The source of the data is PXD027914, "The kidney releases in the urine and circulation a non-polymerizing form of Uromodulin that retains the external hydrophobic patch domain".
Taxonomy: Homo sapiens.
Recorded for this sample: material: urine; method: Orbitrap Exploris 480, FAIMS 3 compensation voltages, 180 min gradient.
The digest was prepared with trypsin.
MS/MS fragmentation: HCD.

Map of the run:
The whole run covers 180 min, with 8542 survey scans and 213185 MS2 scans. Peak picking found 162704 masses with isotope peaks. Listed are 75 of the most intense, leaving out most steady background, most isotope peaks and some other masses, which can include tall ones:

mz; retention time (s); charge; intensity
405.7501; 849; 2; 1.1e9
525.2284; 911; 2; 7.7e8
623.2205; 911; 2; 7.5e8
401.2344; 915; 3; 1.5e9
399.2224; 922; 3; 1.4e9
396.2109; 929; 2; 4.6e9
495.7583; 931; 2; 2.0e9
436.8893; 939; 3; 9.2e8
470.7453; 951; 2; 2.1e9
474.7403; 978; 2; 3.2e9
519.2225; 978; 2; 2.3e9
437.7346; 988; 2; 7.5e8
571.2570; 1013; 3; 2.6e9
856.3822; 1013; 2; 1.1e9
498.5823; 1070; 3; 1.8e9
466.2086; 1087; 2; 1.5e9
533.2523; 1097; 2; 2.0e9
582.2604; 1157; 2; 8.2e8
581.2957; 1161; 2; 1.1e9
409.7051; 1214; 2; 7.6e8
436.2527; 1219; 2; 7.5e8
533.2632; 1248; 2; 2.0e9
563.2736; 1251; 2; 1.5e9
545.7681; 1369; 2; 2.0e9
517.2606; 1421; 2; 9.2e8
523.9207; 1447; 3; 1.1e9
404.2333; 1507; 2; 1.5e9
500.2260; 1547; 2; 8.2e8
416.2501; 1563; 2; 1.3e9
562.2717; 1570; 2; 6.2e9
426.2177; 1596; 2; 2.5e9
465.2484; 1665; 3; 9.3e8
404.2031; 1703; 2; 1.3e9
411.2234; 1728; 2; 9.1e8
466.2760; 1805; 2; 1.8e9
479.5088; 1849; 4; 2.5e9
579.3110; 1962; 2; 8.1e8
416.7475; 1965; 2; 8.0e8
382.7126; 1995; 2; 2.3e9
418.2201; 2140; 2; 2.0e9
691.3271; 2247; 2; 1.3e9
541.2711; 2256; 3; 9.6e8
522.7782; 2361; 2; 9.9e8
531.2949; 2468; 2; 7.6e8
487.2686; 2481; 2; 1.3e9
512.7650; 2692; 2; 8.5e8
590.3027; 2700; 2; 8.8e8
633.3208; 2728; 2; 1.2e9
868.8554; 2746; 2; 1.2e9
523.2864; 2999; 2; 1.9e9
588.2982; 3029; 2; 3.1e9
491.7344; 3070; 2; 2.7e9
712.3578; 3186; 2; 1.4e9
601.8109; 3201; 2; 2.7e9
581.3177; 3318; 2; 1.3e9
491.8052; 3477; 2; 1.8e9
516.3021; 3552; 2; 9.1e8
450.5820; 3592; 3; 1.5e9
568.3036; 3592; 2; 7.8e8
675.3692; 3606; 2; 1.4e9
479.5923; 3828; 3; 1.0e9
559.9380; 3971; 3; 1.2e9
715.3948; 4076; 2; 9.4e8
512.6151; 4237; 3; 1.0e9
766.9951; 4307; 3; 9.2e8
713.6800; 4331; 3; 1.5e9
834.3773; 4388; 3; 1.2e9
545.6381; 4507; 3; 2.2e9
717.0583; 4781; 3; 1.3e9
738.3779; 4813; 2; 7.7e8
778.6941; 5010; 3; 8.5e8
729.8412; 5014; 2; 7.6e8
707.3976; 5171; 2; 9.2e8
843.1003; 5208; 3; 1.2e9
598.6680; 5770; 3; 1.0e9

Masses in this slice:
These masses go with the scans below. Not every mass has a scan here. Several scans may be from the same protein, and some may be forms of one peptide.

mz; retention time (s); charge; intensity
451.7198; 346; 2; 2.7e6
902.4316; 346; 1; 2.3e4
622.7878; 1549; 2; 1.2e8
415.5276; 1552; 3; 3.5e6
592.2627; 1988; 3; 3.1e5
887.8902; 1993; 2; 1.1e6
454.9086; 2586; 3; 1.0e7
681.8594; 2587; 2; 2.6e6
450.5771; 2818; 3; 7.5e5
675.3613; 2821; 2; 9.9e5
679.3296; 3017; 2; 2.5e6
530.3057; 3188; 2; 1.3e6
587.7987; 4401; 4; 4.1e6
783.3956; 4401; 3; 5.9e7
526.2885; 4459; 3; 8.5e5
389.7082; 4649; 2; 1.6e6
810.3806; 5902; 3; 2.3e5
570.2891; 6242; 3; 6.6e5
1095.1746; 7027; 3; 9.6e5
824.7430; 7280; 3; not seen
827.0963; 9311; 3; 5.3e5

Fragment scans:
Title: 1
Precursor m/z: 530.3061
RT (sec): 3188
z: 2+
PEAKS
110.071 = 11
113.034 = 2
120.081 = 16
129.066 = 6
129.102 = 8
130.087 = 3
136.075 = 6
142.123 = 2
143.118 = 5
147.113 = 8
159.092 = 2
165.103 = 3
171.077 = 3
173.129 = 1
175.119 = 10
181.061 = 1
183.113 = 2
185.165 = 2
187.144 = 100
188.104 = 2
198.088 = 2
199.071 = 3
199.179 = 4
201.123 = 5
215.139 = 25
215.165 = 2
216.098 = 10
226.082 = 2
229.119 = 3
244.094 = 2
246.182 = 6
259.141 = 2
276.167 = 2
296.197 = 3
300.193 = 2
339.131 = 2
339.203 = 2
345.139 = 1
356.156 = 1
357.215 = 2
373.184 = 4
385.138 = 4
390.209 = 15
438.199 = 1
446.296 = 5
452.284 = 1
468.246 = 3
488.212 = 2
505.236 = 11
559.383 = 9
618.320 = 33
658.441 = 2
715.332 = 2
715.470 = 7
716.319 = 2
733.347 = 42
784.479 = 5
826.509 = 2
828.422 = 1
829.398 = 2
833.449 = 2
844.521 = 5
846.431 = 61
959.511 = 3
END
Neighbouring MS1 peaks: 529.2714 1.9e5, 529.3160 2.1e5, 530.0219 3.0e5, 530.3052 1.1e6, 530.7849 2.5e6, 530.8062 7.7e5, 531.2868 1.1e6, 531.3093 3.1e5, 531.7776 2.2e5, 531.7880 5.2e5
Top hit: TNEGVLSIVK
Assignment confidence: fairly confident, 90%
Source protein: Cadherin-15 (CDH15, P55291)
Peak annotations:
m/z 129.102: y1-H2O
m/z 130.087: y1-NH3
m/z 147.113: y1
m/z 188.104: a2
m/z 198.088: b2-H2O
m/z 199.071: b2-NH3
m/z 216.098: b2
m/z 246.182: y2
m/z 345.139: b3
m/z 385.138: b4-NH3
m/z 446.296: y4
m/z 559.383: y5
m/z 658.441: y6
m/z 715.470: y7
m/z 826.509: y8-H2O
m/z 844.521: y8
Likely interfering peptide: TLLDIDNTR (2+, m/z 530.78): y1 175.119, b2 215.139, y2 276.167, y3 390.209, y4 505.236, y5 618.320, y6 733.347, y7 846.431, y8 959.511

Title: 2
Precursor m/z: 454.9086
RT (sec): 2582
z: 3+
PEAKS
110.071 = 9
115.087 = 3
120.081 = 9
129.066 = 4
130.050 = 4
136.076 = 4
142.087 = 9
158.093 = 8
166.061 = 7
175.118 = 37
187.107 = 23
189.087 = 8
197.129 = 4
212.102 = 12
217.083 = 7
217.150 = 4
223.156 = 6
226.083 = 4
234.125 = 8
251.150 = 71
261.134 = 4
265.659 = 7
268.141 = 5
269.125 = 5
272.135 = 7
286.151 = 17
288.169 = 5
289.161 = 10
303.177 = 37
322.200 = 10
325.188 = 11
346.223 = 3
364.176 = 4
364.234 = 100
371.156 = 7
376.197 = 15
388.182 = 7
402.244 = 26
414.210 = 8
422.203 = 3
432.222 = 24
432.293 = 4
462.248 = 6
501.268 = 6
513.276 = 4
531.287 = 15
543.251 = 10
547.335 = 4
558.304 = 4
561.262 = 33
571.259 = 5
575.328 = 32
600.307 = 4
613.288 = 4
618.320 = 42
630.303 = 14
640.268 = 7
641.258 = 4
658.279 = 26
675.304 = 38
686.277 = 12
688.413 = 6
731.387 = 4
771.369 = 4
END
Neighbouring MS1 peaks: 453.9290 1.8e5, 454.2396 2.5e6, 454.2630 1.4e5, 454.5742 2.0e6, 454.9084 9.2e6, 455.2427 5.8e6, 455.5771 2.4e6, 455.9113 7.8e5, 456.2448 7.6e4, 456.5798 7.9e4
Top hit: LHLPNLNEEQR
Assignment confidence: confident, 99%
Source protein: Immunoglobulin G-binding protein A (spa, P38507, Staphylococcus aureus), a common contaminant
Peak annotations:
m/z 110.071: H immonium
m/z 158.093: y1-NH3
m/z 175.118: y1
m/z 212.102: internal PN
m/z 223.156: a2
m/z 251.150: b2
m/z 286.151: y2-NH3
m/z 288.169: b5++
m/z 303.177: y2
m/z 325.188: internal LPN
m/z 346.223: b3-H2O
m/z 364.234: b3
m/z 414.210: y3-H2O
m/z 432.222: y3
m/z 462.248: internal HLPN
m/z 543.251: y4-H2O
m/z 547.335: a5
m/z 558.304: b5-NH3
m/z 561.262: y4
m/z 575.328: b5
m/z 658.279: y5-NH3
m/z 675.304: y5
m/z 688.413: b6
m/z 771.369: y6-NH3

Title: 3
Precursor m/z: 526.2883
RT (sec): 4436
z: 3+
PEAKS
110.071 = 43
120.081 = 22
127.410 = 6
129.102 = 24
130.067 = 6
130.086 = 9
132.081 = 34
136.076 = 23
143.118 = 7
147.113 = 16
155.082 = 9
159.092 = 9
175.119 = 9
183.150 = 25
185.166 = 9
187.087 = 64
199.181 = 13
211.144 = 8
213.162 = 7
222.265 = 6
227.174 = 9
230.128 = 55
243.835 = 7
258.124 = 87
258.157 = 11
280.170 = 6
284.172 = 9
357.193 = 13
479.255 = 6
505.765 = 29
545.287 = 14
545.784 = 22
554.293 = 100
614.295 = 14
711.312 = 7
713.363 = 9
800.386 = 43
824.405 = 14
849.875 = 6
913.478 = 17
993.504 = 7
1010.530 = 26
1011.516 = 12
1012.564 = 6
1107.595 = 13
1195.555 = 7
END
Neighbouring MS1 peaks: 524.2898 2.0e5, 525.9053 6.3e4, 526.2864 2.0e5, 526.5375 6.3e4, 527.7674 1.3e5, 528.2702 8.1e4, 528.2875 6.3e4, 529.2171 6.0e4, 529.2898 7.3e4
Top hit: AWVIPPISVSENHK
Assignment confidence: confident, 99%
Source protein: Cadherin-15 (CDH15, P55291)
Peak annotations:
m/z 110.071: H immonium
m/z 129.102: y1-H2O
m/z 130.086: y1-NH3
m/z 147.113: y1
m/z 159.092: W immonium
m/z 183.150: internal IP-CO
m/z 185.166: internal VI-CO
m/z 211.144: internal IP
m/z 213.162: internal VI
m/z 230.128: a2
m/z 258.124: b2
m/z 284.172: y2
m/z 357.193: b3
m/z 505.765: y9++
m/z 545.287: y10-H2O++
m/z 545.784: y10-NH3++
m/z 554.293: y10++
m/z 614.295: y5
m/z 713.363: y6
m/z 800.386: y7
m/z 913.478: y8
m/z 993.504: y9-NH3
m/z 1010.530: y9
m/z 1107.595: y10

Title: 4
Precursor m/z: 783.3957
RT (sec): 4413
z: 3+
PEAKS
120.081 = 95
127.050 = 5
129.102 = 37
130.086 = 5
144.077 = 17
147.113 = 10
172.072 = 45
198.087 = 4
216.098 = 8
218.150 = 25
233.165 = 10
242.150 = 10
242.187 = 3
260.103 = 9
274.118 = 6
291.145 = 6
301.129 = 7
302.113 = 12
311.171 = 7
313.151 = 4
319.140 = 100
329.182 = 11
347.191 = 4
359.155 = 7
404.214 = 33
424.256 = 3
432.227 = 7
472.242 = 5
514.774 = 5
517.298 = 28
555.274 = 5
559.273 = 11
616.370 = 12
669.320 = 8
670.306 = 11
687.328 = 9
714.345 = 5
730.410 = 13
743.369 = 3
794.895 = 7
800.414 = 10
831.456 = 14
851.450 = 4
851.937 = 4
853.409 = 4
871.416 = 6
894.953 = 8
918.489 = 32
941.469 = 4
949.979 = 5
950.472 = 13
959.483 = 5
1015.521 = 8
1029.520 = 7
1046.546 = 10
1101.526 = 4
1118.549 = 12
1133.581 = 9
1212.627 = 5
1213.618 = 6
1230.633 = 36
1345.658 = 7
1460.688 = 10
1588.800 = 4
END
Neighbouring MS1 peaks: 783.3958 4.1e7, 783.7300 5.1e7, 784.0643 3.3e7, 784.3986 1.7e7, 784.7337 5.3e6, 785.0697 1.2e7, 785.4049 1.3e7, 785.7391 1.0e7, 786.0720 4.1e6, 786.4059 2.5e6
Top hit: NGFIQSLKDDPSQSTNVLGEAK
Assignment confidence: confident, 99%
Source protein: Immunoglobulin G-binding protein A (spa, P38507, Staphylococcus aureus), a common contaminant
Peak annotations:
m/z 120.081: F immonium
m/z 129.102: y1-H2O
m/z 130.086: y1-NH3
m/z 144.077: a2
m/z 147.113: y1
m/z 172.072: b2
m/z 198.087: internal QS-H2O
m/z 216.098: internal QS
m/z 218.150: y2
m/z 242.150: internal IQ
m/z 242.187: internal LK
m/z 291.145: a3
m/z 301.129: b3-H2O
m/z 302.113: b3-NH3
m/z 313.151: internal PSQ
m/z 319.140: b3
m/z 329.182: y3-H2O
m/z 347.191: y3
m/z 359.155: internal KDD
m/z 404.214: y4
m/z 432.227: b4
m/z 472.242: internal LKDD
m/z 514.774: y10-H2O++
m/z 517.298: y5
m/z 616.370: y6
m/z 730.410: y7
m/z 743.369: b7-NH3
m/z 794.895: y15++
m/z 831.456: y8
m/z 894.953: y17++
m/z 918.489: y9
m/z 949.979: y18-H2O++
m/z 950.472: y18-NH3++
m/z 1015.521: y19++
m/z 1029.520: y10-NH3
m/z 1046.546: y10
m/z 1118.549: b10
m/z 1133.581: y11
m/z 1212.627: y12-H2O
m/z 1230.633: y12
m/z 1345.658: y13
m/z 1460.688: y14

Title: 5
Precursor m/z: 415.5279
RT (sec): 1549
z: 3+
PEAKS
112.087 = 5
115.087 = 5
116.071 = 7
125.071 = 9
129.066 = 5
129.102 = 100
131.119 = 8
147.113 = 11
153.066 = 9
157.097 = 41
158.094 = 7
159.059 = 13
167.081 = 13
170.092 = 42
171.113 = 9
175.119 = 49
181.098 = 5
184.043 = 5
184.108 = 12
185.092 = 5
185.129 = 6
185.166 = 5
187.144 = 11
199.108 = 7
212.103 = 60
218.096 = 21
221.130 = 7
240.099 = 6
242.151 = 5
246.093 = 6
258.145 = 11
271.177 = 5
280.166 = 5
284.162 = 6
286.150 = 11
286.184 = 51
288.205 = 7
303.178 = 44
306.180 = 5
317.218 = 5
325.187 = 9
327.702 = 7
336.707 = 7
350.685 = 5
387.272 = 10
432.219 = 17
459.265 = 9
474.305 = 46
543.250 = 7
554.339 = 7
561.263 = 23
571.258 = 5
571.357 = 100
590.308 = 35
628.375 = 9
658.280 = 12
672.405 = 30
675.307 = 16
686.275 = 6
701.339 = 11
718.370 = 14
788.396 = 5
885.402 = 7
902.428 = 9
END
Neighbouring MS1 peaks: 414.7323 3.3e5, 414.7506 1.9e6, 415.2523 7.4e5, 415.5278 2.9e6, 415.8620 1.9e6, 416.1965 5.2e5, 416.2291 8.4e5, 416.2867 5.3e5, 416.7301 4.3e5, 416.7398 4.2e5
Top hit: NMPNLNEEQR
Assignment confidence: confident, 99%
Source protein: Immunoglobulin G-binding protein A (spa, P38507, Staphylococcus aureus), a common contaminant
Peak annotations:
m/z 112.087: R-NH3 immonium
m/z 158.094: y1-NH3
m/z 175.119: y1
m/z 218.096: a2
m/z 246.093: b2
m/z 286.150: y2-NH3
m/z 303.178: y2
m/z 325.187: internal PNL
m/z 432.219: y3
m/z 543.250: y4-H2O
m/z 561.263: y4
m/z 658.280: y5-NH3
m/z 675.307: y5
m/z 788.396: y6
m/z 885.402: y7-NH3
m/z 902.428: y7

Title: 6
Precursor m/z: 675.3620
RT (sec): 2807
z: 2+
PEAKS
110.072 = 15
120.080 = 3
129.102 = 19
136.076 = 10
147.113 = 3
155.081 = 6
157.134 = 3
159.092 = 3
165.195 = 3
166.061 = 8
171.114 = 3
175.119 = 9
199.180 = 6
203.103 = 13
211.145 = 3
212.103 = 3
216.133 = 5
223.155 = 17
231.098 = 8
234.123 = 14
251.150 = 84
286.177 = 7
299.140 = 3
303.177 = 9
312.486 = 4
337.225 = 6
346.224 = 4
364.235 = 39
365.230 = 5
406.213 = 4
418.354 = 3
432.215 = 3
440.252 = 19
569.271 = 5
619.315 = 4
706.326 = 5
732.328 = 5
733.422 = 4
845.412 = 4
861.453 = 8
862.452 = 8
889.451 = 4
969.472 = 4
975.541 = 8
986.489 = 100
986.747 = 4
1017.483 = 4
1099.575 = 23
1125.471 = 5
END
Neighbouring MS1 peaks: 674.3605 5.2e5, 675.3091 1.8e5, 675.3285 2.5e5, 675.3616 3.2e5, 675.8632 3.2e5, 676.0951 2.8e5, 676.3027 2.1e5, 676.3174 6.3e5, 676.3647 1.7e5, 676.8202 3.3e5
Top hit: LHLPNLTEEQR
Assignment confidence: confident, 99%
Source protein: Immunoglobulin G-binding protein A (spa, P38507, Staphylococcus aureus), a common contaminant
Peak annotations:
m/z 110.072: H immonium
m/z 175.119: y1
m/z 203.103: internal TE-CO
m/z 211.145: internal LP
m/z 212.103: internal PN
m/z 223.155: a2
m/z 231.098: internal TE
m/z 251.150: b2
m/z 303.177: y2
m/z 346.224: b3-H2O
m/z 364.235: b3
m/z 432.215: y3
m/z 969.472: y8-NH3
m/z 986.489: y8
m/z 1099.575: y9

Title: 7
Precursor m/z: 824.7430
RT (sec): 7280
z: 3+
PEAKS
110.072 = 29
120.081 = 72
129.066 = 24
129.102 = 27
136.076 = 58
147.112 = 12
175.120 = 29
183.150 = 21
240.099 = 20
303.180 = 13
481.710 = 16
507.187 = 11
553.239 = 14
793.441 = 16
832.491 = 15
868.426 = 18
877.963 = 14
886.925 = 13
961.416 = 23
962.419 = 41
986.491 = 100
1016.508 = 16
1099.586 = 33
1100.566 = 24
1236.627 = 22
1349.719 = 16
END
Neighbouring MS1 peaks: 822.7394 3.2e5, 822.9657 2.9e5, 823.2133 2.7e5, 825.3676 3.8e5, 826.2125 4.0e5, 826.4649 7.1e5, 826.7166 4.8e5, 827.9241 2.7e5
Relative to scan 6, the neutral mass is about 1122.50 Da heavier. The peaks in common include scan 6's y1, y2, y8 and y9.
Top hit: EQQNAFYEILHLPNLTEEQR
Assignment confidence: fairly confident, 90%
Source protein: Immunoglobulin G-binding protein A (spa, P38507, Staphylococcus aureus), a common contaminant
Peak annotations:
m/z 110.072: H immonium
m/z 120.081: F immonium
m/z 136.076: Y immonium
m/z 175.120: y1
m/z 240.099: b2-H2O
m/z 303.180: y2
m/z 553.239: b5-H2O
m/z 877.963: y14++
m/z 986.491: y8
m/z 1099.586: y9
m/z 1236.627: y10
m/z 1349.719: y11

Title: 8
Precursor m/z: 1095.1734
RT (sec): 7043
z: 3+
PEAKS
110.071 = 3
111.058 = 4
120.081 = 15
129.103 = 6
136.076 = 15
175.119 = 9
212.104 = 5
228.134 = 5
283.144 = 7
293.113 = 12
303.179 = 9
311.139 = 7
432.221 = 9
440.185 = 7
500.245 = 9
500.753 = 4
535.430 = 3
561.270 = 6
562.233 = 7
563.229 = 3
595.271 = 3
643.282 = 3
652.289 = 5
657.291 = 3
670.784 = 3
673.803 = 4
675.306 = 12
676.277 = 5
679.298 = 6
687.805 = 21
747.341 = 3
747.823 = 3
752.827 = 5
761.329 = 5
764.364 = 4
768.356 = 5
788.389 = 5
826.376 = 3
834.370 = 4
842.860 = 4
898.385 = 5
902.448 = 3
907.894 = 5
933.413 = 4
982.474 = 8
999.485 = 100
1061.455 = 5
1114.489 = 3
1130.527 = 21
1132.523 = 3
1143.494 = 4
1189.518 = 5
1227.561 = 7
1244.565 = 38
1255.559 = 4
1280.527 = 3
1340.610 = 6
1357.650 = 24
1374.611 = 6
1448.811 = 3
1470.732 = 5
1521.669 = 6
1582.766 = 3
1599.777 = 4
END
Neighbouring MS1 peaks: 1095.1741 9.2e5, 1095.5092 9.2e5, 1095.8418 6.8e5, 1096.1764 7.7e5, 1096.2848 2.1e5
Against scan 5, the neutral mass is about 2038.94 Da heavier. Shared peaks include that scan's y1, y2, y3, y4, y5, y6 and y7.
Top hit: ADNNFNKEQQNAFYEILNMPNLNEEQR
Assignment confidence: confident, 99%
Source protein: Immunoglobulin G-binding protein A (spa, P38507, Staphylococcus aureus), a common contaminant
Peak annotations:
m/z 120.081: F immonium
m/z 136.076: Y immonium
m/z 175.119: y1
m/z 212.104: internal PN
m/z 228.134: internal LN
m/z 283.144: internal FY-CO
m/z 293.113: internal YE
m/z 303.179: y2
m/z 311.139: internal FY
m/z 432.221: y3
m/z 440.185: internal FYE
m/z 500.245: y8++
m/z 561.270: y4
m/z 562.233: b5
m/z 595.271: b10++
m/z 643.282: b11-H2O++
m/z 652.289: b11++
m/z 657.291: y5-H2O
m/z 675.306: y5
m/z 676.277: b6
m/z 679.298: b12-NH3++
m/z 687.805: b12++
m/z 752.827: b13-NH3++
m/z 761.329: b13++
m/z 788.389: y6
m/z 834.370: b14-NH3++
m/z 842.860: b14++
m/z 898.385: b15-H2O++
m/z 902.448: y7
m/z 933.413: b8
m/z 982.474: y8-NH3
m/z 999.485: y8
m/z 1061.455: b9
m/z 1130.527: y9
m/z 1189.518: b10
m/z 1227.561: y10-NH3
m/z 1244.565: y10
m/z 1340.610: y11-NH3
m/z 1357.650: y11
m/z 1374.611: b12
m/z 1470.732: y12
m/z 1521.669: b13
m/z 1582.766: y13-NH3
m/z 1599.777: y13

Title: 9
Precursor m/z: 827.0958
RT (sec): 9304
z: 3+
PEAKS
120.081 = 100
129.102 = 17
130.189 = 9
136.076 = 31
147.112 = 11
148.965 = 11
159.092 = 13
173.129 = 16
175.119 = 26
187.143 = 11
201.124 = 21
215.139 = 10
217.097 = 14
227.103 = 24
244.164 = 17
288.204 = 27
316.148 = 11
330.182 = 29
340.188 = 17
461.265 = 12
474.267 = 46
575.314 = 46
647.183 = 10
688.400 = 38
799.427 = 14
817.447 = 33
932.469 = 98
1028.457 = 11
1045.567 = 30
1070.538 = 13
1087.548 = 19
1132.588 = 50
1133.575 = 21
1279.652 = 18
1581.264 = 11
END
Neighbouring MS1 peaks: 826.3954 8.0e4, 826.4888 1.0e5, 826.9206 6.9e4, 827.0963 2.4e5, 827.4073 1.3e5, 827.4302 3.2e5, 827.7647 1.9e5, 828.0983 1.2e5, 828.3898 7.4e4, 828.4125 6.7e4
Top hit: FSILQQGSPELFSIDELTGEIR
Assignment confidence: confident, 99%
Source protein: Cadherin-15 (CDH15, P55291)
Peak annotations:
m/z 120.081: F immonium
m/z 173.129: internal SI-CO
m/z 175.119: y1
m/z 187.143: internal LT-CO
m/z 201.124: internal SI
m/z 215.139: internal LT
m/z 217.097: b2-H2O
m/z 227.103: internal PE
m/z 288.204: y2
m/z 330.182: b3-H2O
m/z 340.188: internal PEL
m/z 474.267: y4
m/z 575.314: y5
m/z 688.400: y6
m/z 799.427: y7-H2O
m/z 817.447: y7
m/z 932.469: y8
m/z 1045.567: y9
m/z 1087.548: b10
m/z 1132.588: y10
m/z 1279.652: y11

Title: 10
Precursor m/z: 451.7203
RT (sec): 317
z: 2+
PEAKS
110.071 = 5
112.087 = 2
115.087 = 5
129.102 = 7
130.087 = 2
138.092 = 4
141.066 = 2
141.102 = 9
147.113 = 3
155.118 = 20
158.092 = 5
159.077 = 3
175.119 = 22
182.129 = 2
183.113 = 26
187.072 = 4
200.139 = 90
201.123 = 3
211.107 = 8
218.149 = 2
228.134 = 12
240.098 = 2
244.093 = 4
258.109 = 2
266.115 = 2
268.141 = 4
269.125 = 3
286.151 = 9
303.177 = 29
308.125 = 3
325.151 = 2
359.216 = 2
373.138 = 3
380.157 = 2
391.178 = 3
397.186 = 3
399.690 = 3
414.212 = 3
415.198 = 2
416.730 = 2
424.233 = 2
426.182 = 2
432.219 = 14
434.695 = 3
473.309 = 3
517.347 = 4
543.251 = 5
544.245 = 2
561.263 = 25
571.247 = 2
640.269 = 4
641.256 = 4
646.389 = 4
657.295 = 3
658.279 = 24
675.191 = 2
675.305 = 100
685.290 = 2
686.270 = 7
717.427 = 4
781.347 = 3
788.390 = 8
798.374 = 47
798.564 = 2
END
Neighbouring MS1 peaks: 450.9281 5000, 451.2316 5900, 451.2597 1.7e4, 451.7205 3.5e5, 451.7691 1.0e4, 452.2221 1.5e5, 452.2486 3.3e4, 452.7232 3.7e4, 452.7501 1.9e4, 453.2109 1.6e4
Relative to scan 5, the neutral mass is about 342.14 Da lighter. Shared peaks include scan 5's y1, y2, y3, y4, y5 and y6.
Top hit: NLNEEQR
Assignment confidence: confident, 99%
Source protein: Immunoglobulin G-binding protein A (spa, P38507, Staphylococcus aureus), a common contaminant
Peak annotations:
m/z 112.087: R-NH3 immonium
m/z 158.092: y1-NH3
m/z 175.119: y1
m/z 200.139: a2
m/z 211.107: b2-NH3
m/z 228.134: b2
m/z 240.098: internal EQ-H2O
m/z 244.093: internal NE
m/z 258.109: internal EQ
m/z 286.151: y2-NH3
m/z 303.177: y2
m/z 325.151: b3-NH3
m/z 373.138: internal NEE
m/z 414.212: y3-H2O
m/z 432.219: y3
m/z 543.251: y4-H2O
m/z 561.263: y4
m/z 657.295: y5-H2O
m/z 658.279: y5-NH3
m/z 675.305: y5
m/z 788.390: y6

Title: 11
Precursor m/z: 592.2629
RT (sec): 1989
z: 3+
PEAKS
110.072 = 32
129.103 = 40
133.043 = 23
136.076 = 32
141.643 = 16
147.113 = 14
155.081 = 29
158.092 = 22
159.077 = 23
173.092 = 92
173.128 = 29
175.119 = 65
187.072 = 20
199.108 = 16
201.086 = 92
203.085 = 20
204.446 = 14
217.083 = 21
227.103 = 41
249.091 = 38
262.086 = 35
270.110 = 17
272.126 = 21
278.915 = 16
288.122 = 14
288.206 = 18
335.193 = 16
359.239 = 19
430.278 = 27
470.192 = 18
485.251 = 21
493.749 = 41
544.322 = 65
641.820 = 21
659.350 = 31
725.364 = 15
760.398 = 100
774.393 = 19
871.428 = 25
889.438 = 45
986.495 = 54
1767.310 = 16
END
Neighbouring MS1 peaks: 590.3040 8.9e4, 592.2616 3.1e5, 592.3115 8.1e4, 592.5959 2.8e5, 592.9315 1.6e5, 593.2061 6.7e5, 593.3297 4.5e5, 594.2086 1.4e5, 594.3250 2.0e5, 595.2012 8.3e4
Top hit: AEATDADDPETDNAALR
Assignment confidence: confident, 99%
Source protein: Cadherin-15 (CDH15, P55291)
Peak annotations:
m/z 158.092: y1-NH3
m/z 159.077: internal DA-CO
m/z 173.092: a2
m/z 175.119: y1
m/z 187.072: internal DA
m/z 199.108: internal PE-CO
m/z 201.086: b2
m/z 217.083: internal TD
m/z 227.103: internal PE
m/z 270.110: internal ATD-H2O
m/z 272.126: b3
m/z 288.122: internal ATD
m/z 288.206: y2
m/z 359.239: y3
m/z 430.278: y4
m/z 470.192: b5-H2O
m/z 493.749: y9++
m/z 544.322: y5
m/z 659.350: y6
m/z 760.398: y7
m/z 871.428: y8-H2O
m/z 889.438: y8
m/z 986.495: y9

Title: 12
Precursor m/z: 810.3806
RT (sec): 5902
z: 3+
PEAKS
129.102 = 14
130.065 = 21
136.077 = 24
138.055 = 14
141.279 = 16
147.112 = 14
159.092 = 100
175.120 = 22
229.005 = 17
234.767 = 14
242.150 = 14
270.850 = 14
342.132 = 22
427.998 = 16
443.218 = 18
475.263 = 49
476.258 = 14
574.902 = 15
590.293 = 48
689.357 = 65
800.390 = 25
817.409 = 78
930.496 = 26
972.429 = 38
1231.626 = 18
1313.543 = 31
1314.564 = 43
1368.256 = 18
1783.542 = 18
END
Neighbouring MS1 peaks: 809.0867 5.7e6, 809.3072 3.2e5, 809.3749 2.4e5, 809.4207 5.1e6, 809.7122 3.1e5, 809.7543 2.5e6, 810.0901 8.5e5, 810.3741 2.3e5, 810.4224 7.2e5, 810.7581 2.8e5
Top hit: LSYSKDYDPEDWLQVDAATGR
Assignment confidence: fairly confident, 90%
Source protein: Cadherin-15 (CDH15, P55291)
Peak annotations:
m/z 136.077: Y immonium
m/z 159.092: W immonium
m/z 175.120: y1
m/z 242.150: internal LQ
m/z 342.132: internal DPE
m/z 475.263: y5
m/z 590.293: y6
m/z 689.357: y7
m/z 800.390: y8-NH3
m/z 817.409: y8
m/z 930.496: y9
m/z 972.429: b8
m/z 1231.626: y11
m/z 1313.543: b11

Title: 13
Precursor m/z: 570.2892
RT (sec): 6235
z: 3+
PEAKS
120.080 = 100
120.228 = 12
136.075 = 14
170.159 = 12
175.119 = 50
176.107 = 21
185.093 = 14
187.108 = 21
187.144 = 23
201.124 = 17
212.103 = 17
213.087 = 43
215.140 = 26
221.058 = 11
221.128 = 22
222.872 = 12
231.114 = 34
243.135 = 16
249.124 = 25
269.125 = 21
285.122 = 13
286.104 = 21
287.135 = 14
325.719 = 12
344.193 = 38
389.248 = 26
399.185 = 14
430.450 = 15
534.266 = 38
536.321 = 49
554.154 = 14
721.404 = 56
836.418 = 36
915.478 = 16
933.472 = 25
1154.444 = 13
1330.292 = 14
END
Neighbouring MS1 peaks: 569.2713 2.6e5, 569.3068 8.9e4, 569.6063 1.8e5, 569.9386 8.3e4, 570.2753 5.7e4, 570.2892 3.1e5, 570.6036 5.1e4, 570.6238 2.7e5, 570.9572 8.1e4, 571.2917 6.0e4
Top hit: FTILEGDPDGQFTIR
Assignment confidence: confident, 99%
Source protein: Cadherin-15 (CDH15, P55291)
Peak annotations:
m/z 120.080: F immonium
m/z 175.119: y1
m/z 185.093: internal DP-CO
m/z 187.144: internal TI-CO
m/z 213.087: internal DP
m/z 215.140: internal TI
m/z 221.128: a2
m/z 231.114: b2-H2O
m/z 243.135: internal LE
m/z 249.124: b2
m/z 344.193: b3-H2O
m/z 389.248: y3
m/z 536.321: y4
m/z 721.404: y6
m/z 836.418: y7
m/z 915.478: y8-H2O
m/z 933.472: y8

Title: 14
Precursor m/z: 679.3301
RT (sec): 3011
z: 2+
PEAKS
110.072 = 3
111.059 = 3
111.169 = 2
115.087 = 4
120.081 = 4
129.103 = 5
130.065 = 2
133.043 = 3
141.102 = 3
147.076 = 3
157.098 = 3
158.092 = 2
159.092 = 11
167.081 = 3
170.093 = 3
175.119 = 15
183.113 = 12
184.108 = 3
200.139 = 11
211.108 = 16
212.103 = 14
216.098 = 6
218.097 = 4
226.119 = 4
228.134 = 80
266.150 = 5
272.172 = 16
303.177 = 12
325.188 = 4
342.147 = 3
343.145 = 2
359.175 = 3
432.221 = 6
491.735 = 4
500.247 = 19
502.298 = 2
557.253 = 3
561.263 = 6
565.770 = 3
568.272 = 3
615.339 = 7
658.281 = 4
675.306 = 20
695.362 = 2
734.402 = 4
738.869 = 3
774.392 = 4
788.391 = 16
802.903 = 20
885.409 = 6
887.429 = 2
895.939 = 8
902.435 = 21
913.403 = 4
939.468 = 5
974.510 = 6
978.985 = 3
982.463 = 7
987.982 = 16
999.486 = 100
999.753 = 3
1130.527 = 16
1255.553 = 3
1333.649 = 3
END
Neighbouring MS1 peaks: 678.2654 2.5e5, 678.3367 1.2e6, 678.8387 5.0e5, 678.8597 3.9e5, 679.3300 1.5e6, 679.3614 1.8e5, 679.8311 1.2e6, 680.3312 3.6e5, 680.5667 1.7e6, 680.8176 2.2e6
Compared with scan 5, this peptide measures about 113.08 Da heavier. The peaks in common include that scan's y1, y2, y3, y4, y5, y6 and y7. Shifted by that mass: that scan's b2 to 359.175 (b3 here).
Top hit: LNMPNLNEEQR
Assignment confidence: confident, 99%
Source protein: Immunoglobulin G-binding protein A (spa, P38507, Staphylococcus aureus), a common contaminant
Peak annotations:
m/z 158.092: y1-NH3
m/z 175.119: y1
m/z 184.108: internal PN-CO
m/z 200.139: a2
m/z 211.108: b2-NH3
m/z 212.103: internal PN
m/z 228.134: b2
m/z 303.177: y2
m/z 325.188: internal PNL
m/z 342.147: b3-NH3
m/z 343.145: internal NMP
m/z 359.175: b3
m/z 432.221: y3
m/z 491.735: y8-NH3++
m/z 500.247: y8++
m/z 557.253: y9-NH3++
m/z 561.263: y4
m/z 565.770: y9++
m/z 568.272: internal PNLNE
m/z 658.281: y5-NH3
m/z 675.306: y5
m/z 788.391: y6
m/z 885.409: y7-NH3
m/z 902.435: y7
m/z 982.463: y8-NH3
m/z 999.486: y8
m/z 1130.527: y9

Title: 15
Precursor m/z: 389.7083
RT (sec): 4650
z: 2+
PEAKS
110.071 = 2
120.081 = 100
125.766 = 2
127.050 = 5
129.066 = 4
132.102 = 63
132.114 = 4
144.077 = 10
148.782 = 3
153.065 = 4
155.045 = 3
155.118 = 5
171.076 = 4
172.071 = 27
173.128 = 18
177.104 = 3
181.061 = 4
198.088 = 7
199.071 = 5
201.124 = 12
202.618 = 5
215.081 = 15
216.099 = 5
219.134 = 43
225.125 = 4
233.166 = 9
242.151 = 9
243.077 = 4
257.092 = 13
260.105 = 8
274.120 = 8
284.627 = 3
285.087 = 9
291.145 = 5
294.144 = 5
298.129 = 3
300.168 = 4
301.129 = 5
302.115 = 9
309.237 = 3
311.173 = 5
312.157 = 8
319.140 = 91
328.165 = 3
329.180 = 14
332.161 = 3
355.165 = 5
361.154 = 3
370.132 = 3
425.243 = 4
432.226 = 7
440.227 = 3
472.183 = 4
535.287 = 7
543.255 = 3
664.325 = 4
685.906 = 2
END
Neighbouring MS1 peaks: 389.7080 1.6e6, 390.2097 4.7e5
Relative to scan 4, this peptide measures about 1569.76 Da lighter. The peaks in common include that scan's b2, b3 and b4.
Top hit: NGFIQSL
Assignment confidence: fairly confident, 95%
Source protein: Immunoglobulin G-binding protein A (spa, P38507, Staphylococcus aureus), a common contaminant
Peak annotations:
m/z 120.081: F immonium
m/z 132.102: y1
m/z 144.077: a2
m/z 155.045: b2-NH3
m/z 172.071: b2
m/z 198.088: internal QS-H2O
m/z 201.124: y2-H2O
m/z 216.099: internal QS
m/z 219.134: y2
m/z 242.151: internal IQ
m/z 291.145: a3
m/z 301.129: b3-H2O
m/z 302.115: b3-NH3
m/z 319.140: b3
m/z 329.180: y3-H2O
m/z 432.226: b4
m/z 543.255: b5-NH3

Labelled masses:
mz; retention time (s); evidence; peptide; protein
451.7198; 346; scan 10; NLNEEQR; spa of Staphylococcus aureus, a contaminant
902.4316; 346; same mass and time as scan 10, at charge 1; NLNEEQR; spa of Staphylococcus aureus, a contaminant
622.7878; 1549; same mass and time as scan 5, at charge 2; NMPNLNEEQR; spa of Staphylococcus aureus, a contaminant
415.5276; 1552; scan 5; NMPNLNEEQR; spa of Staphylococcus aureus, a contaminant
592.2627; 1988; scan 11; AEATDADDPETDNAALR; CDH15
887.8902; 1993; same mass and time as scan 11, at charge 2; AEATDADDPETDNAALR; CDH15
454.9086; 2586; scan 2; LHLPNLNEEQR; spa of Staphylococcus aureus, a contaminant
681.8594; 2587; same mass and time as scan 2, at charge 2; LHLPNLNEEQR; spa of Staphylococcus aureus, a contaminant
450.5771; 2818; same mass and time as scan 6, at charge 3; LHLPNLTEEQR; spa of Staphylococcus aureus, a contaminant
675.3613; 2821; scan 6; LHLPNLTEEQR; spa of Staphylococcus aureus, a contaminant
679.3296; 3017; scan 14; LNMPNLNEEQR; spa of Staphylococcus aureus, a contaminant
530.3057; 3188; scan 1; TNEGVLSIVK; CDH15
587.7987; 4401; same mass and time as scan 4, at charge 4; NGFIQSLKDDPSQSTNVLGEAK; spa of Staphylococcus aureus, a contaminant
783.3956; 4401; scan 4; NGFIQSLKDDPSQSTNVLGEAK; spa of Staphylococcus aureus, a contaminant
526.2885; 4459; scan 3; AWVIPPISVSENHK; CDH15
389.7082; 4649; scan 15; NGFIQSL; spa of Staphylococcus aureus, a contaminant
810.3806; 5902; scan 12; LSYSKDYDPEDWLQVDAATGR; CDH15
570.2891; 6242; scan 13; FTILEGDPDGQFTIR; CDH15
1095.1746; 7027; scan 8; ADNNFNKEQQNAFYEILNMPNLNEEQR; spa of Staphylococcus aureus, a contaminant
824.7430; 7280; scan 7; EQQNAFYEILHLPNLTEEQR; spa of Staphylococcus aureus, a contaminant
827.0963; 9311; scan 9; FSILQQGSPELFSIDELTGEIR; CDH15

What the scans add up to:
- Scans 1, 3, 9, 11, 12 and 13: 6 peptides of Cadherin-15 (CDH15, P55291). These scans cover residues 46-59, 174-212, 298-312, 317-326 and 410-430 of its 814 residues.
- Scans 2, 4, 5, 6, 7, 8, 10, 14 and 15: 9 peptides of Immunoglobulin G-binding protein A (spa, P38507, Staphylococcus aureus), a common contaminant. These scans cover residues 62-68, 112-144, 154-180, 228-238 and 277-296 of its 508 residues.